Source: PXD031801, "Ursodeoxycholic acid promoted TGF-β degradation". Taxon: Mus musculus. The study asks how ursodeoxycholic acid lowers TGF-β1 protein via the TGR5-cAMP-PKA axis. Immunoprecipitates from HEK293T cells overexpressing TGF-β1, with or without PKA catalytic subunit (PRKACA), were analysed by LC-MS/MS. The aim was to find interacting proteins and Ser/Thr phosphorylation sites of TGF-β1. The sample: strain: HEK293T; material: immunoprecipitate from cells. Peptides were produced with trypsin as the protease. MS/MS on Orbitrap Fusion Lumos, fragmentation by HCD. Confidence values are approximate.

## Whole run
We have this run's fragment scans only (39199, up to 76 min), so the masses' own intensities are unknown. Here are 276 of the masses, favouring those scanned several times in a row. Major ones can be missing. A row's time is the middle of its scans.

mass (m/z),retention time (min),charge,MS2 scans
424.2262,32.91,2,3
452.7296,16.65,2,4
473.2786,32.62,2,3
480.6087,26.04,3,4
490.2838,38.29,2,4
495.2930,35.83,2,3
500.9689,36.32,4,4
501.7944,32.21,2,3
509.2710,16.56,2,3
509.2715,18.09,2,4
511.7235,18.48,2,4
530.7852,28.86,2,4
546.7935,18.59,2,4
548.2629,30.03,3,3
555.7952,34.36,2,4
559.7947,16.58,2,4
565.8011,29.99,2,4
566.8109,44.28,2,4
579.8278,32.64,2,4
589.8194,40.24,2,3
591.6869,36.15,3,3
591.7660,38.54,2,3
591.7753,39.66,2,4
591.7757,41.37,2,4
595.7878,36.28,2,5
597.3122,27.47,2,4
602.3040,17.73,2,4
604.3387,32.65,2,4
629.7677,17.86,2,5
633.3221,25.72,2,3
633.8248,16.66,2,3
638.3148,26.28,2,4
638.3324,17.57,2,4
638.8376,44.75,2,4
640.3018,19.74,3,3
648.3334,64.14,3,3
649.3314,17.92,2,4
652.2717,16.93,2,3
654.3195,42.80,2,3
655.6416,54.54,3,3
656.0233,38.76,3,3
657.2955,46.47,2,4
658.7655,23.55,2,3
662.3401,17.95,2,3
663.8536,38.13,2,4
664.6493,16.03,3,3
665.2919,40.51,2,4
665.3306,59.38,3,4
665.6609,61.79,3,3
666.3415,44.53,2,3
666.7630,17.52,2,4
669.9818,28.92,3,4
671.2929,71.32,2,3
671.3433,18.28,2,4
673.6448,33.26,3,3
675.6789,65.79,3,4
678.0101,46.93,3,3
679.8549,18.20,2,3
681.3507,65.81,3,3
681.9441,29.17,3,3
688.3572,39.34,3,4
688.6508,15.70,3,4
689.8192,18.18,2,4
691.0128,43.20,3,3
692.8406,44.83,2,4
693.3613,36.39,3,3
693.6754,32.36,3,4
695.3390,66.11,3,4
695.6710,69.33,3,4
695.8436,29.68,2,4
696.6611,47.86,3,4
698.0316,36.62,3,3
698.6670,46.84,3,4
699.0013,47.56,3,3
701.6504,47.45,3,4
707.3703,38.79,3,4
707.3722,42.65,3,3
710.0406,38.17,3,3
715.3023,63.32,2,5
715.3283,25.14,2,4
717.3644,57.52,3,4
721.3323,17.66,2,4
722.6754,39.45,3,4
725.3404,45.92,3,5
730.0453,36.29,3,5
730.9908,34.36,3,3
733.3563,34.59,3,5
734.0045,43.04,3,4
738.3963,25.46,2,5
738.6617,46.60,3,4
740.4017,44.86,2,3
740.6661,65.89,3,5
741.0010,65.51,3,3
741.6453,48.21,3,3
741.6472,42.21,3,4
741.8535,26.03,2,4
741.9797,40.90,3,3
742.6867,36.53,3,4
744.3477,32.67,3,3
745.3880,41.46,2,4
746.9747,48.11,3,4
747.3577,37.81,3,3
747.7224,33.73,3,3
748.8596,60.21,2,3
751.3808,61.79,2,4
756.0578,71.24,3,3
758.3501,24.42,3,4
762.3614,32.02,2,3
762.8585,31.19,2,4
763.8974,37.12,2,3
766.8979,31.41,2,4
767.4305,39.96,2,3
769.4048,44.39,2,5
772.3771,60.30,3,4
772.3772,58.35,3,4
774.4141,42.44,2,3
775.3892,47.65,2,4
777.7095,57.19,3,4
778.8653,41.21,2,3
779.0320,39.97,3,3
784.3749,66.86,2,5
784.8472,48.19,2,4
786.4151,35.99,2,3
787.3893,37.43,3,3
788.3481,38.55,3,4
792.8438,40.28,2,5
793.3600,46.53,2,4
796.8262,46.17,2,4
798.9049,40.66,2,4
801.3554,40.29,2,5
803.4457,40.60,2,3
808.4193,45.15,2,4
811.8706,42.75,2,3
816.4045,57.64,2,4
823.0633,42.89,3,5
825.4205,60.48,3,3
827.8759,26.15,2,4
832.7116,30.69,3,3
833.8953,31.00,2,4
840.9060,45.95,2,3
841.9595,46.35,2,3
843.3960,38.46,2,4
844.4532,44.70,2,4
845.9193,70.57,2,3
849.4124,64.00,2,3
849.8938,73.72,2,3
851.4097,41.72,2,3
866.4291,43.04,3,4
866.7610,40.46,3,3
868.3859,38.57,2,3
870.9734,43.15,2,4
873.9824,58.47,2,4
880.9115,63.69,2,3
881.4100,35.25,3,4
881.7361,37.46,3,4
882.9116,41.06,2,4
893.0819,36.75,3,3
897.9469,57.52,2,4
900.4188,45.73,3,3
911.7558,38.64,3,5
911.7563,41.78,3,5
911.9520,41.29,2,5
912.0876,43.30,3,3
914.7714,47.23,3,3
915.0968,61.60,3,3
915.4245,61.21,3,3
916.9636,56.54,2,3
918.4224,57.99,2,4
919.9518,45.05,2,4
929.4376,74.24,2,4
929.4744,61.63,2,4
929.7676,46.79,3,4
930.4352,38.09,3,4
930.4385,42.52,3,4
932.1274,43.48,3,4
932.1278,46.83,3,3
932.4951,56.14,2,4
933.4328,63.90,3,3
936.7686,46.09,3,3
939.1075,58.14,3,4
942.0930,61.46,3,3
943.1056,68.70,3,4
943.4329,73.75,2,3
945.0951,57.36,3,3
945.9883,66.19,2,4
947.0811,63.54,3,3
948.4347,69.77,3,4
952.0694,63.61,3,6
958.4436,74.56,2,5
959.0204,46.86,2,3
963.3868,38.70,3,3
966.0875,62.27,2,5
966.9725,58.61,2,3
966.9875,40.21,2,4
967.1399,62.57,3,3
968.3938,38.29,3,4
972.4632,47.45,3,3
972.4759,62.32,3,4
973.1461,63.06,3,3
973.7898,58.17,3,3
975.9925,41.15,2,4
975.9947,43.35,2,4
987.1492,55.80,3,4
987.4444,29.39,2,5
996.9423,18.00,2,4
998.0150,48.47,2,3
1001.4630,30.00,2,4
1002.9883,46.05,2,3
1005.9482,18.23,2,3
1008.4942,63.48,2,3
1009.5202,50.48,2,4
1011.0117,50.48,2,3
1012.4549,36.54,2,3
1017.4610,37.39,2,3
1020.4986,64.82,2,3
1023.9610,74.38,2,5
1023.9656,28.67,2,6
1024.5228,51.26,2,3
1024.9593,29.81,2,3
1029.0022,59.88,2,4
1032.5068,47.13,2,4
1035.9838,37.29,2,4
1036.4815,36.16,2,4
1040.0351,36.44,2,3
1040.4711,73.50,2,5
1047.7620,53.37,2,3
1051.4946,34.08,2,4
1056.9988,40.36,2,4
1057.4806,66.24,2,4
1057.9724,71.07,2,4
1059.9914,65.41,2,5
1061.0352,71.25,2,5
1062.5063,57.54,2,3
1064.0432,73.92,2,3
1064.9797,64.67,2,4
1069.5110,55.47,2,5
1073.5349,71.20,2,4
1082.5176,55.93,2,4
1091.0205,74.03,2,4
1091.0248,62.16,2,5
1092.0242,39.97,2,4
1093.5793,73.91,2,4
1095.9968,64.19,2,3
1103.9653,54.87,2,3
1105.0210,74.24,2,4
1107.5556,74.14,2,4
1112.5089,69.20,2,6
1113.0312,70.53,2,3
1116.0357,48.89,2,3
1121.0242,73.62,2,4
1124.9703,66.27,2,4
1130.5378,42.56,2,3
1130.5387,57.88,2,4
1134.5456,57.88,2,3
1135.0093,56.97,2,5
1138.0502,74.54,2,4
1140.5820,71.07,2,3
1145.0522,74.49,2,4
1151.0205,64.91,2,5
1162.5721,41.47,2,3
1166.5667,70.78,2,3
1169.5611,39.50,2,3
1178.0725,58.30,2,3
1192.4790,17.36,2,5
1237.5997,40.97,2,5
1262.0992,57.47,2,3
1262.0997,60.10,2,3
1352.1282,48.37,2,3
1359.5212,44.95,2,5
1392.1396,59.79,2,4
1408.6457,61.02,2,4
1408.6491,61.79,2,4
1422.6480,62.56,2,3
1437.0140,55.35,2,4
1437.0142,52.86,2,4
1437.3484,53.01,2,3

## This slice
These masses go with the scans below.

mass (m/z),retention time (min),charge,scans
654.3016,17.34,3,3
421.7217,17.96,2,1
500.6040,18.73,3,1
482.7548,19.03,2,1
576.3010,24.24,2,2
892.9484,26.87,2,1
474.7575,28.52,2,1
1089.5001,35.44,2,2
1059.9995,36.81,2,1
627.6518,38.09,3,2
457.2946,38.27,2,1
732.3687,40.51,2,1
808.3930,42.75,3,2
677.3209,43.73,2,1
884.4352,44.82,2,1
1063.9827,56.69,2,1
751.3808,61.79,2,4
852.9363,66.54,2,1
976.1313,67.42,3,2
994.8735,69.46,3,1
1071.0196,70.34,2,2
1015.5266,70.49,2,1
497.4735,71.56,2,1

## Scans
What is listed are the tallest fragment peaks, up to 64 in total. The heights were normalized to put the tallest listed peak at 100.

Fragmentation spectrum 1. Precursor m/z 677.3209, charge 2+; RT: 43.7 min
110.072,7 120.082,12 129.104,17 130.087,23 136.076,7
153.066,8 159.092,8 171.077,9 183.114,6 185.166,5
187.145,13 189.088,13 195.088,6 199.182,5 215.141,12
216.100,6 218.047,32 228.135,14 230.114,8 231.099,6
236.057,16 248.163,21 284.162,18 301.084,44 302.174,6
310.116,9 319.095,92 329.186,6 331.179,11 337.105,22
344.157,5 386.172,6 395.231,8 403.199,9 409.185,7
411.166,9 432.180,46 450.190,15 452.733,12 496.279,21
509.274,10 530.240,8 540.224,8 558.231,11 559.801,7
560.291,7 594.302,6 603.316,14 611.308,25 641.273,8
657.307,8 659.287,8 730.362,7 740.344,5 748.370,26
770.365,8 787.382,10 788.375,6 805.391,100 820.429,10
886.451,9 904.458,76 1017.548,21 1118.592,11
Assignments: 216.100 (b3), 432.180 (b5), 820.429 (y8)
Peptide candidates:
1) GTGTDTDTGTVTAR picked at isotope +1 | less likely

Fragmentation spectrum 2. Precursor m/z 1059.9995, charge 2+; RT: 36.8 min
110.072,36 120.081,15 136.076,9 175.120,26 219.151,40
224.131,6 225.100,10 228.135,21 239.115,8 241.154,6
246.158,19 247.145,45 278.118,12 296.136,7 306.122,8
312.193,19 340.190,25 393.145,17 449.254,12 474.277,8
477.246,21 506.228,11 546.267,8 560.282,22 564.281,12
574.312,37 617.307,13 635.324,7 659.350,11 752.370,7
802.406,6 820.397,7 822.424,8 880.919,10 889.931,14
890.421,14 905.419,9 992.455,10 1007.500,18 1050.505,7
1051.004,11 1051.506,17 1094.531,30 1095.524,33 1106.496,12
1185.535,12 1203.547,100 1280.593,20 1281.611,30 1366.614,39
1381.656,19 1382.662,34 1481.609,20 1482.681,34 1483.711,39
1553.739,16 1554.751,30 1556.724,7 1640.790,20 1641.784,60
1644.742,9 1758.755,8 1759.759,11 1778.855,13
Assignments: 110.072 (imm(H)), 136.076 (imm(Y)), 175.120 (y1), 246.158 (y2), 296.136 (int(AHS)), 560.282 (y6), 659.350 (y7), 822.424 (y8), 880.919 (y17-NH3++), 1007.500 (y10), 1051.004 (precursor-H2O++), 1051.506 (precursor-NH3++), 1094.531 (y11), 1280.593 (y12), 1381.656 (y13), 1553.739 (y15), 1554.751 (y15 isotope), 1640.790 (y16)
Peptide candidates:
1) RNAHSATTWSGQYVGGAEAR | highly likely

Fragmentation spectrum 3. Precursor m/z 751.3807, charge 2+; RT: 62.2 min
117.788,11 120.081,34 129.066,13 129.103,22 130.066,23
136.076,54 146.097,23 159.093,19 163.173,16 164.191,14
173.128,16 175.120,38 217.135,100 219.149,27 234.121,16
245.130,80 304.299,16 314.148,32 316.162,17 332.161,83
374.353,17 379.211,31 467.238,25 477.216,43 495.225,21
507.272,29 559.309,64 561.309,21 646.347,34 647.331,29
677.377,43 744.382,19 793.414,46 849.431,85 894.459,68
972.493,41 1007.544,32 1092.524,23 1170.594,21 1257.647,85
Assignments: 120.081 (imm(F)), 129.103 (y1-H2O), 136.076 (imm(Y)), 146.097 (a1), 217.135 (a2), 245.130 (b2), 314.148 (b3-H2O), 332.161 (b3), 477.216 (b4-H2O), 495.225 (b4), 559.309 (y5), 646.347 (y6), 793.414 (y7), 894.459 (y8), 1007.544 (y9), 1170.594 (y10), 1257.647 (y11)
Peptide candidates:
1) (+26)-FASYLTFSPSEVK | highly likely

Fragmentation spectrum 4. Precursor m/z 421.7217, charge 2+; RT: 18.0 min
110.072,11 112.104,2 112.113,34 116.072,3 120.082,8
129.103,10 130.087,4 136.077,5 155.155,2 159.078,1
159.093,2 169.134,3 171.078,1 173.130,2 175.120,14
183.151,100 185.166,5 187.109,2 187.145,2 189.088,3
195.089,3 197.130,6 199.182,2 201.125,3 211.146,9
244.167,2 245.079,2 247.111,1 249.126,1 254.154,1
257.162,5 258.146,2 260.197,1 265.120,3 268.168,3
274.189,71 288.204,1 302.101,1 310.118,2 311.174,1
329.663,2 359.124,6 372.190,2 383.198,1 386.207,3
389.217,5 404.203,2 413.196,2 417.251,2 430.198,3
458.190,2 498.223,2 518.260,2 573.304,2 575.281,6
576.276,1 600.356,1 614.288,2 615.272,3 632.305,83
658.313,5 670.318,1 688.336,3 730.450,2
Assignments: 175.120 (y1), 183.151 (a2), 211.146 (b2), 245.079 (int(ED)), 257.162 (y2-NH3), 268.168 (b3), 274.189 (y2), 302.101 (int(GED)), 359.124 (int(GGED)), 372.190 (y3-NH3), 389.217 (y3), 518.260 (y4), 575.281 (y5), 615.272 (y6-NH3), 632.305 (y6)
Peptide candidates:
1) (+26)-ALGGEDVR | more likely than not

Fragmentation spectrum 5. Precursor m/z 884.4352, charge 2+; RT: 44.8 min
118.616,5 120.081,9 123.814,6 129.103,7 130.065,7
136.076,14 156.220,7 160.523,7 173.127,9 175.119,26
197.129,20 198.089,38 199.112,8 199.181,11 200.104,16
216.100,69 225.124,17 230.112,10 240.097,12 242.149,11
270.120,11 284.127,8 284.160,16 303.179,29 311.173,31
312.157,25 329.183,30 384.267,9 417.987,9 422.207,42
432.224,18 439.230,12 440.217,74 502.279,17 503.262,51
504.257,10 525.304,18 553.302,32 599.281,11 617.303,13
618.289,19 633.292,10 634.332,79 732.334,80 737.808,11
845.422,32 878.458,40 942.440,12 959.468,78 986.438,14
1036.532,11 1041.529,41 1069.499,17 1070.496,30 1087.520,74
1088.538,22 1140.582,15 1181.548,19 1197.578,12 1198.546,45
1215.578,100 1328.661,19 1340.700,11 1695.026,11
Assignments: 175.119 (y1), 197.129 (a2), 198.089 (int(SQ-H2O)), 216.100 (int(SQ)), 225.124 (b2), 284.160 (a3), 303.179 (y2), 311.173 (int(ISQ-H2O)), 312.157 (b3), 329.183 (int(ISQ)), 422.207 (b4-H2O), 432.224 (y3), 440.217 (b4), 503.262 (y4), 525.304 (a5), 553.302 (b5), 599.281 (y10-H2O++), 618.289 (y5), 732.334 (y6), 845.422 (y7), 942.440 (y8-NH3), 959.468 (y8), 1069.499 (y9-H2O), 1070.496 (y9-NH3), 1087.520 (y9), 1197.578 (y10-H2O), 1198.546 (y10-NH3), 1215.578 (y10), 1328.661 (y11)
Peptide candidates:
1) (pyro)-QISQIQQNINDAEQR | almost certain

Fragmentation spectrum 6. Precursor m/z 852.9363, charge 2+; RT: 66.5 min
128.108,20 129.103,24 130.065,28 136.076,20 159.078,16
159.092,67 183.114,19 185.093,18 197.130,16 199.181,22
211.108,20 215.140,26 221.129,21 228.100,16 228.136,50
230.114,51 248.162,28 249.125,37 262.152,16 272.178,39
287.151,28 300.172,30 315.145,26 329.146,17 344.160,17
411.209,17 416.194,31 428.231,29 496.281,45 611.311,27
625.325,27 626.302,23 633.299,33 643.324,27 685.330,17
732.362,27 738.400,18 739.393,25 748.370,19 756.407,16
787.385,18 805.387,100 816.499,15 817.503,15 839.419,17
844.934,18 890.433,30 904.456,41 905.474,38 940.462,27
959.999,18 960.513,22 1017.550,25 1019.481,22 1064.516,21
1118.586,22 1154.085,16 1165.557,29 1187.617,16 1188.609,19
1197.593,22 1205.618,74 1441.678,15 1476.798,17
Assignments: 129.103 (y1-H2O), 159.092 (imm(W)), 248.162 (y2), 496.281 (y4), 611.311 (y5), 748.370 (y6), 787.385 (y7-H2O), 805.387 (y7), 904.456 (y8), 1017.550 (y9), 1118.586 (y10), 1187.617 (y11-H2O), 1188.609 (y11-NH3), 1205.618 (y11)
Peptide candidates:
1) NAWKSTLVGHDTFTK | almost certain

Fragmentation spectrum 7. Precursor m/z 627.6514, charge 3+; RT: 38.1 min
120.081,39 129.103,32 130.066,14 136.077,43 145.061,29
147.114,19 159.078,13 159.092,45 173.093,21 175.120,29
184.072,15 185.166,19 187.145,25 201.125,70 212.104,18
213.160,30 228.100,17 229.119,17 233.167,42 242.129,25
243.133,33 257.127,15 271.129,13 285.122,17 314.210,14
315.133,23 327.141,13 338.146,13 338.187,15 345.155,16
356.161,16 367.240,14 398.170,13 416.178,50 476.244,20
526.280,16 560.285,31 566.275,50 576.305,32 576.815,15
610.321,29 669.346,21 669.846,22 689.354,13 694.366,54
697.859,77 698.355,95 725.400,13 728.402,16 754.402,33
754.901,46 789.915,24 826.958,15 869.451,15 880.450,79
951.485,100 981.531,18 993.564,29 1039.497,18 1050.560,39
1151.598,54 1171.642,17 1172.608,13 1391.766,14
Assignments: 136.077 (imm(Y)), 145.061 (b2), 159.078 (int(GT)), 159.092 (imm(W)), 173.093 (int(TA)), 175.120 (y1), 184.072 (b3-H2O), 201.125 (int(TV)), 285.122 (b4-H2O), 338.187 (y2), 345.155 (int(GWT)), 356.161 (b5-H2O), 476.244 (y7++), 566.275 (y4), 576.305 (y9++), 669.346 (y10++), 669.846 (y10++ isotope), 689.354 (y11-NH3++), 694.366 (y5), 697.859 (y11++), 698.355 (y11++ isotope), 754.402 (y12++), 754.901 (y12++ isotope), 789.915 (y13++), 880.450 (y6), 951.485 (y7), 1050.560 (y8), 1151.598 (y9)
Peptide candidates:
1) GSGTALGWTVAWKNNYR | almost certain

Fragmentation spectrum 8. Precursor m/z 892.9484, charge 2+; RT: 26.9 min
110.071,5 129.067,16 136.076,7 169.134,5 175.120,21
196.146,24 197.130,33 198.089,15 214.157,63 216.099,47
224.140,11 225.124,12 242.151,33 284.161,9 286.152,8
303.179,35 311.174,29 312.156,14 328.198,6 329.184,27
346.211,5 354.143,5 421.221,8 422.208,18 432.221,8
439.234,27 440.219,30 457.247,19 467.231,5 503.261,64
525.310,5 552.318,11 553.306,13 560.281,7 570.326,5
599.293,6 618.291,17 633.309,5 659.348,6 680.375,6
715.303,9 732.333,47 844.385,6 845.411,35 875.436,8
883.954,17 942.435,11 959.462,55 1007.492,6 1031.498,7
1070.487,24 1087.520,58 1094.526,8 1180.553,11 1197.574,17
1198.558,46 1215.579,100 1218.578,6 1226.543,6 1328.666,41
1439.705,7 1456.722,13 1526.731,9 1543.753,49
Against scan 5, the neutral mass is about 17.03 Da heavier. Shared peaks include that scan's y4, y5, y6, y7, y8, y9, y10 and y11. Moved by the same mass: scan 5's b2 to 242.151, b3 to 329.184, b4 to 457.247, b5 to 570.326.
Assignments: 175.120 (y1), 198.089 (int(SQ-H2O)), 214.157 (a2), 216.099 (int(SQ)), 224.140 (b2-H2O), 225.124 (b2-NH3), 242.151 (b2), 286.152 (y2-NH3), 303.179 (y2), 311.174 (b3-H2O), 312.156 (b3-NH3), 329.184 (b3), 432.221 (y3), 439.234 (b4-H2O), 440.219 (b4-NH3), 457.247 (b4), 503.261 (y4), 552.318 (b5-H2O), 553.306 (b5-NH3), 570.326 (b5), 599.293 (y10-H2O++), 618.291 (y5), 680.375 (b6-H2O), 715.303 (y6-NH3), 732.333 (y6), 845.411 (y7), 883.954 (precursor-H2O++), 942.435 (y8-NH3), 959.462 (y8), 1070.487 (y9-NH3), 1087.520 (y9), 1197.574 (y10-H2O), 1198.558 (y10-NH3), 1215.579 (y10), 1328.666 (y11), 1439.705 (y12-NH3), 1456.722 (y12), 1526.731 (y13-NH3), 1543.753 (y13)
Peptide candidates:
1) QISQIQQNINDAEQR | almost certain

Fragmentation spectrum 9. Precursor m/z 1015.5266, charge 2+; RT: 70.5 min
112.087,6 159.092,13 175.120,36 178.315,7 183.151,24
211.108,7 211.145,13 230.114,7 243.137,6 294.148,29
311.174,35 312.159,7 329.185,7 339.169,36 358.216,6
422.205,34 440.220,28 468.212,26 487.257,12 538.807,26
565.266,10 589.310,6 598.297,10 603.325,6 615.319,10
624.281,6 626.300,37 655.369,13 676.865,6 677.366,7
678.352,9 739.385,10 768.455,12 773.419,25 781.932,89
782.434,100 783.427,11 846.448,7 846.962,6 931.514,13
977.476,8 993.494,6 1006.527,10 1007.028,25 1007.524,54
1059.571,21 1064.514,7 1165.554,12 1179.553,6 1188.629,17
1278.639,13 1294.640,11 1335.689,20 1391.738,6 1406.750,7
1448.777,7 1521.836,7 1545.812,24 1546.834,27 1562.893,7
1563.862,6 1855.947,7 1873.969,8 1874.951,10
Assignments: nothing assigned
Peptide candidates: unidentified

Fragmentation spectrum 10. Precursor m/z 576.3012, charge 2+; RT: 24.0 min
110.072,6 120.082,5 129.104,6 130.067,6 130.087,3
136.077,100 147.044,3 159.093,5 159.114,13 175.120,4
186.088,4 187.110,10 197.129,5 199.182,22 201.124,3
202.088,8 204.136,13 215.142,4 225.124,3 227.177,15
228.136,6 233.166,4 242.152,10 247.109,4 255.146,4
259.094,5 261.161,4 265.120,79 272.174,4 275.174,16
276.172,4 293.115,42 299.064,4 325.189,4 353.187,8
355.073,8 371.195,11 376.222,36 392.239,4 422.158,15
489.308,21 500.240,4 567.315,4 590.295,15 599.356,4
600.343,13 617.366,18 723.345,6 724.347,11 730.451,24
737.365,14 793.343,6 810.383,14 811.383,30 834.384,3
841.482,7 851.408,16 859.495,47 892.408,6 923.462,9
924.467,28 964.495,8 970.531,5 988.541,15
Assignments: 129.104 (y1-H2O), 130.087 (y1-NH3), 136.077 (imm(Y)), 187.110 (y2-NH3), 197.129 (int(IT-H2O)), 204.136 (y2), 215.142 (int(IT)), 242.152 (int(LQ)), 259.094 (int(EE)), 265.120 (a2), 275.174 (y3), 293.115 (b2), 353.187 (int(ELQ-H2O)), 371.195 (int(ELQ)), 376.222 (y4), 422.158 (b3), 489.308 (y5), 500.240 (int(EELQ)), 599.356 (y6-H2O), 600.343 (y6-NH3), 617.366 (y6), 730.451 (y7), 841.482 (y8-H2O), 859.495 (y8), 970.531 (y9-H2O), 988.541 (y9)
Peptide candidates:
1) YEELQITAGK | highly likely

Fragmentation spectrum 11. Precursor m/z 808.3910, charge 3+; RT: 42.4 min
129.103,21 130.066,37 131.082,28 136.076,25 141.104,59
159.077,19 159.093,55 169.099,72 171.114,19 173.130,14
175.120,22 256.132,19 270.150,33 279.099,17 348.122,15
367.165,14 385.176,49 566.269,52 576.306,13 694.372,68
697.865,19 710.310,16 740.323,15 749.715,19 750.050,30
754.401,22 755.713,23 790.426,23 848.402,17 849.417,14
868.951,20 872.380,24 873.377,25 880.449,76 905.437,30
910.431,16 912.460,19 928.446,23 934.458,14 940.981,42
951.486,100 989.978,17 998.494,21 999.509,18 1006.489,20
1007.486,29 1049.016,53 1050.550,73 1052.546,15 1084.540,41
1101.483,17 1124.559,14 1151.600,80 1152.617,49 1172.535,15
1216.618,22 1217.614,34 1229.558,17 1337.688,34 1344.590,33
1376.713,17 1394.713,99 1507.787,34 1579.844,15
Compared with scan 7, the neutral mass is about 542.22 Da heavier. The peaks in common include scan 7's y5, y6, y7, y8, y9, y9++, y11++ and y12++.
Assignments: 131.082 (a2), 136.076 (imm(Y)), 141.104 (int(AP-CO)), 159.077 (b2), 159.093 (imm(W)), 169.099 (int(AP)), 171.114 (int(LG)), 175.120 (y1), 256.132 (b3), 385.176 (int(PATD)), 566.269 (y4), 576.306 (y9++), 694.372 (y5), 697.865 (y11++), 754.401 (y12++), 755.713 (y21+++), 868.951 (y15++), 880.449 (y6), 912.460 (y16++), 934.458 (y7-NH3), 940.981 (y17++), 951.486 (y7), 989.978 (y18-NH3++), 998.494 (y18++), 1049.016 (y19++), 1050.550 (y8), 1084.540 (y20++), 1124.559 (y21-NH3++), 1151.600 (y9), 1337.688 (y10), 1376.713 (y11-H2O), 1394.713 (y11), 1507.787 (y12)
Peptide candidates:
1) SAPATDGSGTALGWTVAWKNNYR | highly likely

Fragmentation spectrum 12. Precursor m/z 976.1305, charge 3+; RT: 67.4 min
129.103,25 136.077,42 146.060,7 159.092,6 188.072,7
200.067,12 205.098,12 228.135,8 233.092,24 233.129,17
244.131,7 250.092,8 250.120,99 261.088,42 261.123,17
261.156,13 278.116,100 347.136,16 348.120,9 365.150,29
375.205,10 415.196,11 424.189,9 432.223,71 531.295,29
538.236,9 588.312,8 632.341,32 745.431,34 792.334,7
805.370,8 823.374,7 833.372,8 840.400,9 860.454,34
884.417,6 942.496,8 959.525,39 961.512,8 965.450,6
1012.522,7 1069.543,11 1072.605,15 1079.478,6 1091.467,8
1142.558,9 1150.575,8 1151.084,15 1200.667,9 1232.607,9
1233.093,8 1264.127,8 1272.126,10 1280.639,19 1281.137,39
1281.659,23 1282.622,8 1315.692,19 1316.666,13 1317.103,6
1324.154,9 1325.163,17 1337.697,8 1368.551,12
Assignments: 129.103 (y1-H2O), 136.077 (imm(Y)), 233.129 (int(PY-CO)), 244.131 (y2-NH3), 250.120 (a2), 261.088 (b2-NH3), 261.123 (int(PY)), 261.156 (y2), 278.116 (b2), 347.136 (b3-H2O), 348.120 (b3-NH3), 365.150 (b3), 375.205 (y3), 415.196 (y4-NH3), 424.189 (int(PYY)), 432.223 (y4), 531.295 (y5), 538.236 (int(PYYN)), 632.341 (y6), 745.431 (y7), 860.454 (y8), 942.496 (y9-NH3), 959.525 (y9), 1072.605 (y10), 1142.558 (y20-H2O++), 1200.667 (y11), 1233.093 (y21++), 1315.692 (y12), 1325.163 (y23++)
Peptide candidates:
1) NYSPYYNTIDDLKDQIVDLTVGNNK with an aluminium ion in place of three protons (+23.958 Da) (unlocalised) | highly likely

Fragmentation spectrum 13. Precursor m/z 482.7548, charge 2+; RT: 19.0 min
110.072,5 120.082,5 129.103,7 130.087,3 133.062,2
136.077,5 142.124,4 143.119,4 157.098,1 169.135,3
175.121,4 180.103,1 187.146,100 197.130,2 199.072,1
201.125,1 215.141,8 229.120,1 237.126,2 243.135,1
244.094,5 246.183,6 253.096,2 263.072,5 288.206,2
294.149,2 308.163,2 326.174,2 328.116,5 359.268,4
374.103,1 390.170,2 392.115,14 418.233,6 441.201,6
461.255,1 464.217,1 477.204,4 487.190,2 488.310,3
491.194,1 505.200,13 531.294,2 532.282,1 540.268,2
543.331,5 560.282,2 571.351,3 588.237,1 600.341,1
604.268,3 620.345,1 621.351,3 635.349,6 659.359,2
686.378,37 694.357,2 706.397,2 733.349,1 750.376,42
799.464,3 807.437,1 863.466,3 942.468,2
Assignments: 129.103 (y1-H2O), 130.087 (y1-NH3), 187.146 (a2), 197.130 (b2-H2O), 201.125 (int(ID-CO)), 215.141 (b2), 229.120 (int(ID)), 243.135 (int(EL)), 246.183 (y2), 263.072 (int(DM(ox))), 359.268 (y3), 374.103 (int(DM(ox)E-H2O)), 390.170 (int(M(ox)EL)), 392.115 (int(DM(ox)E)), 477.204 (b4), 488.310 (y4), 505.200 (int(IDM(ox)E)), 571.351 (y5-CH4SO), 588.237 (b5-H2O), 635.349 (y5), 686.378 (y6-CH4SO), 733.349 (y6-NH3), 750.376 (y6), 799.464 (y7-CH4SO), 863.466 (y7)
Peptide candidates:
1) TIDM(ox)ELVK | almost certain

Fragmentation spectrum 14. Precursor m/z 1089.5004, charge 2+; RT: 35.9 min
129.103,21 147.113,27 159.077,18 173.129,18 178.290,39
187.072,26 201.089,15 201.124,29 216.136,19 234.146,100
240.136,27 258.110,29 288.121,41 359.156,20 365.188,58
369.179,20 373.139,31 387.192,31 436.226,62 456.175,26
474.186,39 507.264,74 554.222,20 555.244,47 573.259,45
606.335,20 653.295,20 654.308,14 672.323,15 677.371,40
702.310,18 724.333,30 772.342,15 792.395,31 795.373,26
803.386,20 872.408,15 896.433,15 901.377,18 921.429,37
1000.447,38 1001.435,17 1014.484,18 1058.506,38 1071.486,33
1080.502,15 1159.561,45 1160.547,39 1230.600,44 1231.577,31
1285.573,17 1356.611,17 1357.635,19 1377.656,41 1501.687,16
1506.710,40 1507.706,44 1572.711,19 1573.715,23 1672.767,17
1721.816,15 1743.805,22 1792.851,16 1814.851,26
Assignments: nothing assigned
Peptide candidates: unidentified

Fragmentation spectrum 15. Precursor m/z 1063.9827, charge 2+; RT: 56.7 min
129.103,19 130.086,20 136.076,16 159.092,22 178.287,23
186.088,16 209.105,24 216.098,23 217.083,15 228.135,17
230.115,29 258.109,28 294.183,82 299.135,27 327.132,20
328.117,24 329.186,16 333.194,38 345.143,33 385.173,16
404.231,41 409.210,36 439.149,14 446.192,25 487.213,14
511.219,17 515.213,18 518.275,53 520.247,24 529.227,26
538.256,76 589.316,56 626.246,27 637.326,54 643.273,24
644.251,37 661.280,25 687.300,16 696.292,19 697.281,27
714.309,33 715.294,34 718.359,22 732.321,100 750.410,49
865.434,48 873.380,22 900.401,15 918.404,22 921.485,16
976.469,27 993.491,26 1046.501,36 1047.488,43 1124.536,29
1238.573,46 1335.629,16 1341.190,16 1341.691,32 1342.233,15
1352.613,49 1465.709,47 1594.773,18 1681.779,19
Assignments: 129.103 (y1-H2O), 130.086 (y1-NH3), 294.183 (y2), 299.135 (b3-H2O), 327.132 (int(SQE-H2O)), 345.143 (int(SQE)), 409.210 (y3), 446.192 (b4), 515.213 (b5-H2O), 520.247 (y4-H2O), 538.256 (y4), 637.326 (y5), 644.251 (b6-H2O), 750.410 (y6), 865.434 (y7), 976.469 (y8-NH3), 993.491 (y8), 1124.536 (y9), 1238.573 (y10), 1352.613 (y11), 1465.709 (y12), 1594.773 (y13), 1681.779 (y14)
Peptide candidates:
1) TSQESELNNMQDLVEDFK | almost certain

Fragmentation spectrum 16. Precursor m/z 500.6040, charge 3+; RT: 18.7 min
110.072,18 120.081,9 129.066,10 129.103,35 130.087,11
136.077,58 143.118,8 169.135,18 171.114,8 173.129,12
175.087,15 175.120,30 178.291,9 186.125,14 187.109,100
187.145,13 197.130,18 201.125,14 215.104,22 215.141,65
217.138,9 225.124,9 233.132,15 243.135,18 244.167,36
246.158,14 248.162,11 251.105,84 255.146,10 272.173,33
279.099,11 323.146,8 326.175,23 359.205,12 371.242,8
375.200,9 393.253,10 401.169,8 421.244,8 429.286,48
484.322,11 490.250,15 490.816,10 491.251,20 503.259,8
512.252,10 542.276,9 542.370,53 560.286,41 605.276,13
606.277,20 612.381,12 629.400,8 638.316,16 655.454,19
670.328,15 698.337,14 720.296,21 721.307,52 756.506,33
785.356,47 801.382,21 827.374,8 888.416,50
Assignments: nothing assigned
Peptide candidates: no reliable match

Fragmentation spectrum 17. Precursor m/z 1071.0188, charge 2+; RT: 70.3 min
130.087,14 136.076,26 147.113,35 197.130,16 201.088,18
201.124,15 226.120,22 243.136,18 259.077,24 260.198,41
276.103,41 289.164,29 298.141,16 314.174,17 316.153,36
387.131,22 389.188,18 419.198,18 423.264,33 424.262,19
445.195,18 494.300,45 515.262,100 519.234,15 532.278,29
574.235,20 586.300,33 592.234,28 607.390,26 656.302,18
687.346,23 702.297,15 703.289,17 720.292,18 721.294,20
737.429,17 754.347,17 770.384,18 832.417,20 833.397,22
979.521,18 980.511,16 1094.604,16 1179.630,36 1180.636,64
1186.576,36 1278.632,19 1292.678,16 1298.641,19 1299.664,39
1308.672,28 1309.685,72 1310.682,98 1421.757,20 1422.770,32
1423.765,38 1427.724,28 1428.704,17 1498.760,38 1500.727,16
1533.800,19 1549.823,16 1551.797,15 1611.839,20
Assignments: 130.087 (y1-NH3), 136.076 (imm(Y)), 147.113 (y1), 260.198 (y2), 298.141 (b3-H2O), 314.174 (int(ELA)), 316.153 (b3), 389.188 (int(M(ox)QI)), 423.264 (y3), 445.195 (b4), 494.300 (y4), 592.234 (b5), 607.390 (y5), 720.292 (b6), 979.521 (y8), 1179.630 (y10), 1308.672 (y11), 1421.757 (y12), 1422.770 (y12 isotope), 1423.765 (y12 2nd isotope), 1549.823 (y13)
Peptide candidates:
1) SDLEM(ox)QIESLNEELAYLK | almost certain

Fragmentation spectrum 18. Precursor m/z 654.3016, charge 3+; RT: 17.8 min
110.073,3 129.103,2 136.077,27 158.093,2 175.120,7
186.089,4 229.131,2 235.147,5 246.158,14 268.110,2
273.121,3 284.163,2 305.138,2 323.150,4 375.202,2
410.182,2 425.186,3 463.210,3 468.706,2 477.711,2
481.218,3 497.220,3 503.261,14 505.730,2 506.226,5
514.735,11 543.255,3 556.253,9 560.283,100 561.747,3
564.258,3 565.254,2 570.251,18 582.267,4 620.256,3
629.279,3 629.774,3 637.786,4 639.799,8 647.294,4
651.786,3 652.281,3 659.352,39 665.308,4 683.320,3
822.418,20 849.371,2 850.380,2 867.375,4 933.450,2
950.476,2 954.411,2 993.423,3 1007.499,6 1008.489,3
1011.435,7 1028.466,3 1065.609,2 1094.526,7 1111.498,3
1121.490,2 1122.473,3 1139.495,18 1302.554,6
Assignments: 136.077 (imm(Y)), 158.093 (y1-NH3), 175.120 (y1), 497.220 (y9-H2O++), 506.226 (y9++), 561.747 (y10-NH3++), 570.251 (y10++), 651.786 (y11++), 652.281 (y11++ isotope), 659.352 (b6), 822.418 (b7), 933.450 (b8-NH3), 950.476 (b8), 993.423 (y9-H2O), 1011.435 (y9), 1121.490 (y10-H2O), 1122.473 (y10-NH3), 1139.495 (y10), 1302.554 (y11)
Peptide candidates:
1) RLSQSSYQDSESLSPPR and an aluminium ion in place of three protons (+23.958 Da), position not fixed by the fragments | about even

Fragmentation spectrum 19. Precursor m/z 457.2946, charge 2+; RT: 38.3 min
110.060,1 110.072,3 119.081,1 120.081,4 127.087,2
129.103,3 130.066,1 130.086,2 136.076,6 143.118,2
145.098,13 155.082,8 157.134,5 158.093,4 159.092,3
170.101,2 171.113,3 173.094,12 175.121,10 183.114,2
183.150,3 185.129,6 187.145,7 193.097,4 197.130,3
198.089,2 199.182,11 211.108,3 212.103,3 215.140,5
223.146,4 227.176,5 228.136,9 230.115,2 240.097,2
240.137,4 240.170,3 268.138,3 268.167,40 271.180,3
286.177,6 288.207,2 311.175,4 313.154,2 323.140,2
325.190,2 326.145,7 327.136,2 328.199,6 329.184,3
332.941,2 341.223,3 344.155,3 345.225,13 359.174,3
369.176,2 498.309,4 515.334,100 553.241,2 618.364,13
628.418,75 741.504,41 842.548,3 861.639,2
Assignments: 143.118 (int(IG-CO)), 145.098 (a2), 155.082 (b2-H2O), 157.134 (int(AL-CO)), 158.093 (y1-NH3), 171.113 (int(IG)), 173.094 (b2), 175.121 (y1), 185.129 (int(AL)), 187.145 (int(TI-CO)), 197.130 (int(TI-H2O)), 215.140 (int(TI)), 268.167 (b3-H2O), 271.180 (y2-NH3), 286.177 (b3), 288.207 (y2), 325.190 (b4-H2O), 341.223 (int(GALV)), 628.418 (y6), 741.504 (y7), 842.548 (y8)
Peptide candidates:
1) ATIGALVLR | almost certain

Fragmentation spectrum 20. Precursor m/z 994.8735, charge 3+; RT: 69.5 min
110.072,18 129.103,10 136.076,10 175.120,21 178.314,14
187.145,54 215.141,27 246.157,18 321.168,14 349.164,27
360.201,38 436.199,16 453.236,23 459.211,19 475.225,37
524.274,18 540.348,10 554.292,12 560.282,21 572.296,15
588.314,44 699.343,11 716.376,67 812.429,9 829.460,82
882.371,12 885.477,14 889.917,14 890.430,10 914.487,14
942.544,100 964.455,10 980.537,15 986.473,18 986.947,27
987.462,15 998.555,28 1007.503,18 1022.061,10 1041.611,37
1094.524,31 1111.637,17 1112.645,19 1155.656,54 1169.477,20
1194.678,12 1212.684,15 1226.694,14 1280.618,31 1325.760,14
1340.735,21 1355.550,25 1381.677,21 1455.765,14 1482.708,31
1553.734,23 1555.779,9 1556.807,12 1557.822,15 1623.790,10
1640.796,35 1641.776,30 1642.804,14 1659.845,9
Assignments: 175.120 (y1), 187.145 (a2), 215.141 (b2), 246.157 (y2), 360.201 (y3), 459.211 (b4), 475.225 (y4), 554.292 (b5-H2O), 572.296 (b5), 588.314 (y5), 699.343 (y6-NH3), 716.376 (y6), 812.429 (y7-NH3), 829.460 (y7), 885.477 (b8), 914.487 (b17++), 942.544 (y8), 980.537 (b9-H2O), 998.555 (b9), 1041.611 (y9), 1111.637 (b10), 1112.645 (b10 isotope), 1155.656 (y10), 1194.678 (b11-H2O), 1212.684 (b11), 1226.694 (y11), 1340.735 (y12), 1455.765 (y13), 1556.807 (y14), 1557.822 (y14 isotope)
Peptide candidates:
1) TIEDLKGQILTLTTDNANVLLQIDNAR | almost certain

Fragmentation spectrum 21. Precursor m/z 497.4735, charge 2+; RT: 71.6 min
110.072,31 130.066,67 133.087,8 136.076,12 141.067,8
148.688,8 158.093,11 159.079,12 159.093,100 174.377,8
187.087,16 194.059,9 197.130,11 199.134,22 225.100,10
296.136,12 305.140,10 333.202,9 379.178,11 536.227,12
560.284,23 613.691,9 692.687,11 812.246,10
Assignments: nothing assigned
Peptide candidates: not identified

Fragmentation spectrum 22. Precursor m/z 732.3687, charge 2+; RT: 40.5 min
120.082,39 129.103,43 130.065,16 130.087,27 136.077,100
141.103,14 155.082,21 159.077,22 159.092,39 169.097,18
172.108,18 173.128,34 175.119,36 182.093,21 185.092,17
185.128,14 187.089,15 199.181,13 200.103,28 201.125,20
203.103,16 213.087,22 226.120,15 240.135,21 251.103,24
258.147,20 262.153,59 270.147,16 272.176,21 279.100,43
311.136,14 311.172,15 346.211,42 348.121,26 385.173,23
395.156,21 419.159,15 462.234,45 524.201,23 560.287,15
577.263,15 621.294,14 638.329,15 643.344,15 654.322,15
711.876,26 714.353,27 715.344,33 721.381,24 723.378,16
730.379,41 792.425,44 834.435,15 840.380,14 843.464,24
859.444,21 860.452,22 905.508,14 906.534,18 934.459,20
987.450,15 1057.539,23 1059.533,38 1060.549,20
Assignments: 120.082 (imm(F)), 173.128 (a2), 175.119 (y1), 201.125 (b2), 240.135 (b3-H2O), 258.147 (b3), 621.294 (b6), 643.344 (y5), 723.378 (precursor-H2O++), 730.379 (y6), 843.464 (y7), 1059.533 (y9)
Peptide candidates:
1) ISGFTDISPEELR | almost certain

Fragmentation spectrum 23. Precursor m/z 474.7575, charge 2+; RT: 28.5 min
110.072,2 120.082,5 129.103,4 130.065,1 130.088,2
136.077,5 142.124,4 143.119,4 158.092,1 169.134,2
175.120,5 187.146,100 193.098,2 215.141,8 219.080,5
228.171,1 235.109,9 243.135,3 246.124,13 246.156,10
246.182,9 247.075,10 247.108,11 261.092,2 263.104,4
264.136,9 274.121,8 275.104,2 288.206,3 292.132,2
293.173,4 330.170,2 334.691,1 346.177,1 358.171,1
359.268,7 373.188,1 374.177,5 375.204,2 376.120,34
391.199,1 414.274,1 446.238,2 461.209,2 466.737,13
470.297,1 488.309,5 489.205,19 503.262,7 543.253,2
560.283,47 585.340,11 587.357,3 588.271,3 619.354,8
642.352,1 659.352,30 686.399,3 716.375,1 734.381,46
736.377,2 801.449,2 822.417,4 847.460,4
Compared with scan 13, this peptide measures about 15.99 Da lighter. Shared peaks include that scan's b2, y2, y3 and y4. Shifted by that mass: that scan's b4 to 461.209, y5 to 619.354, y6 to 734.381, y7 to 847.460.
Assignments: 129.103 (y1-H2O), 130.088 (y1-NH3), 187.146 (a2), 215.141 (b2), 228.171 (y2-H2O), 246.182 (y2), 330.170 (b3), 359.268 (y3), 374.177 (int(MEL)), 376.120 (int(DME)), 461.209 (b4), 470.297 (y4-H2O), 488.309 (y4), 489.205 (int(IDME)), 619.354 (y5), 716.375 (y6-H2O), 734.381 (y6), 847.460 (y7)
Peptide candidates:
1) TIDMELVK | almost certain

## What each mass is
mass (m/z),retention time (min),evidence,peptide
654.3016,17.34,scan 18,"RLSQSSYQDSESLSPPR, carrying an aluminium ion in place of three protons (+23.958 Da) at an undetermined site (only a guess)"
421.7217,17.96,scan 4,(+26)-ALGGEDVR (uncertain)
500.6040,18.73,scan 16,not assigned
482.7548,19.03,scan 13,TIDM(ox)ELVK
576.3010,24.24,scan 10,YEELQITAGK
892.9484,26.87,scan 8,QISQIQQNINDAEQR
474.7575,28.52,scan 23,TIDMELVK
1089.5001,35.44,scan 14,not assigned
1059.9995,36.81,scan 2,RNAHSATTWSGQYVGGAEAR
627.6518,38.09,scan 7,GSGTALGWTVAWKNNYR
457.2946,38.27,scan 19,ATIGALVLR
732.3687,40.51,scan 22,ISGFTDISPEELR
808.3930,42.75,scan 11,SAPATDGSGTALGWTVAWKNNYR
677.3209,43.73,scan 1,GTGTDTDTGTVTAR picked at isotope +1 (only a guess)
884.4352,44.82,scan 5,(pyro)-QISQIQQNINDAEQR
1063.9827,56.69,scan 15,TSQESELNNMQDLVEDFK
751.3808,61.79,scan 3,(+26)-FASYLTFSPSEVK
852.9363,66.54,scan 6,NAWKSTLVGHDTFTK
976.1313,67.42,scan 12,"NYSPYYNTIDDLKDQIVDLTVGNNK, carrying an aluminium ion in place of three protons (+23.958 Da) at an undetermined site"
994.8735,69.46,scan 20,TIEDLKGQILTLTTDNANVLLQIDNAR
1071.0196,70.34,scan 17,SDLEM(ox)QIESLNEELAYLK
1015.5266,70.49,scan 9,not assigned
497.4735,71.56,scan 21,not assigned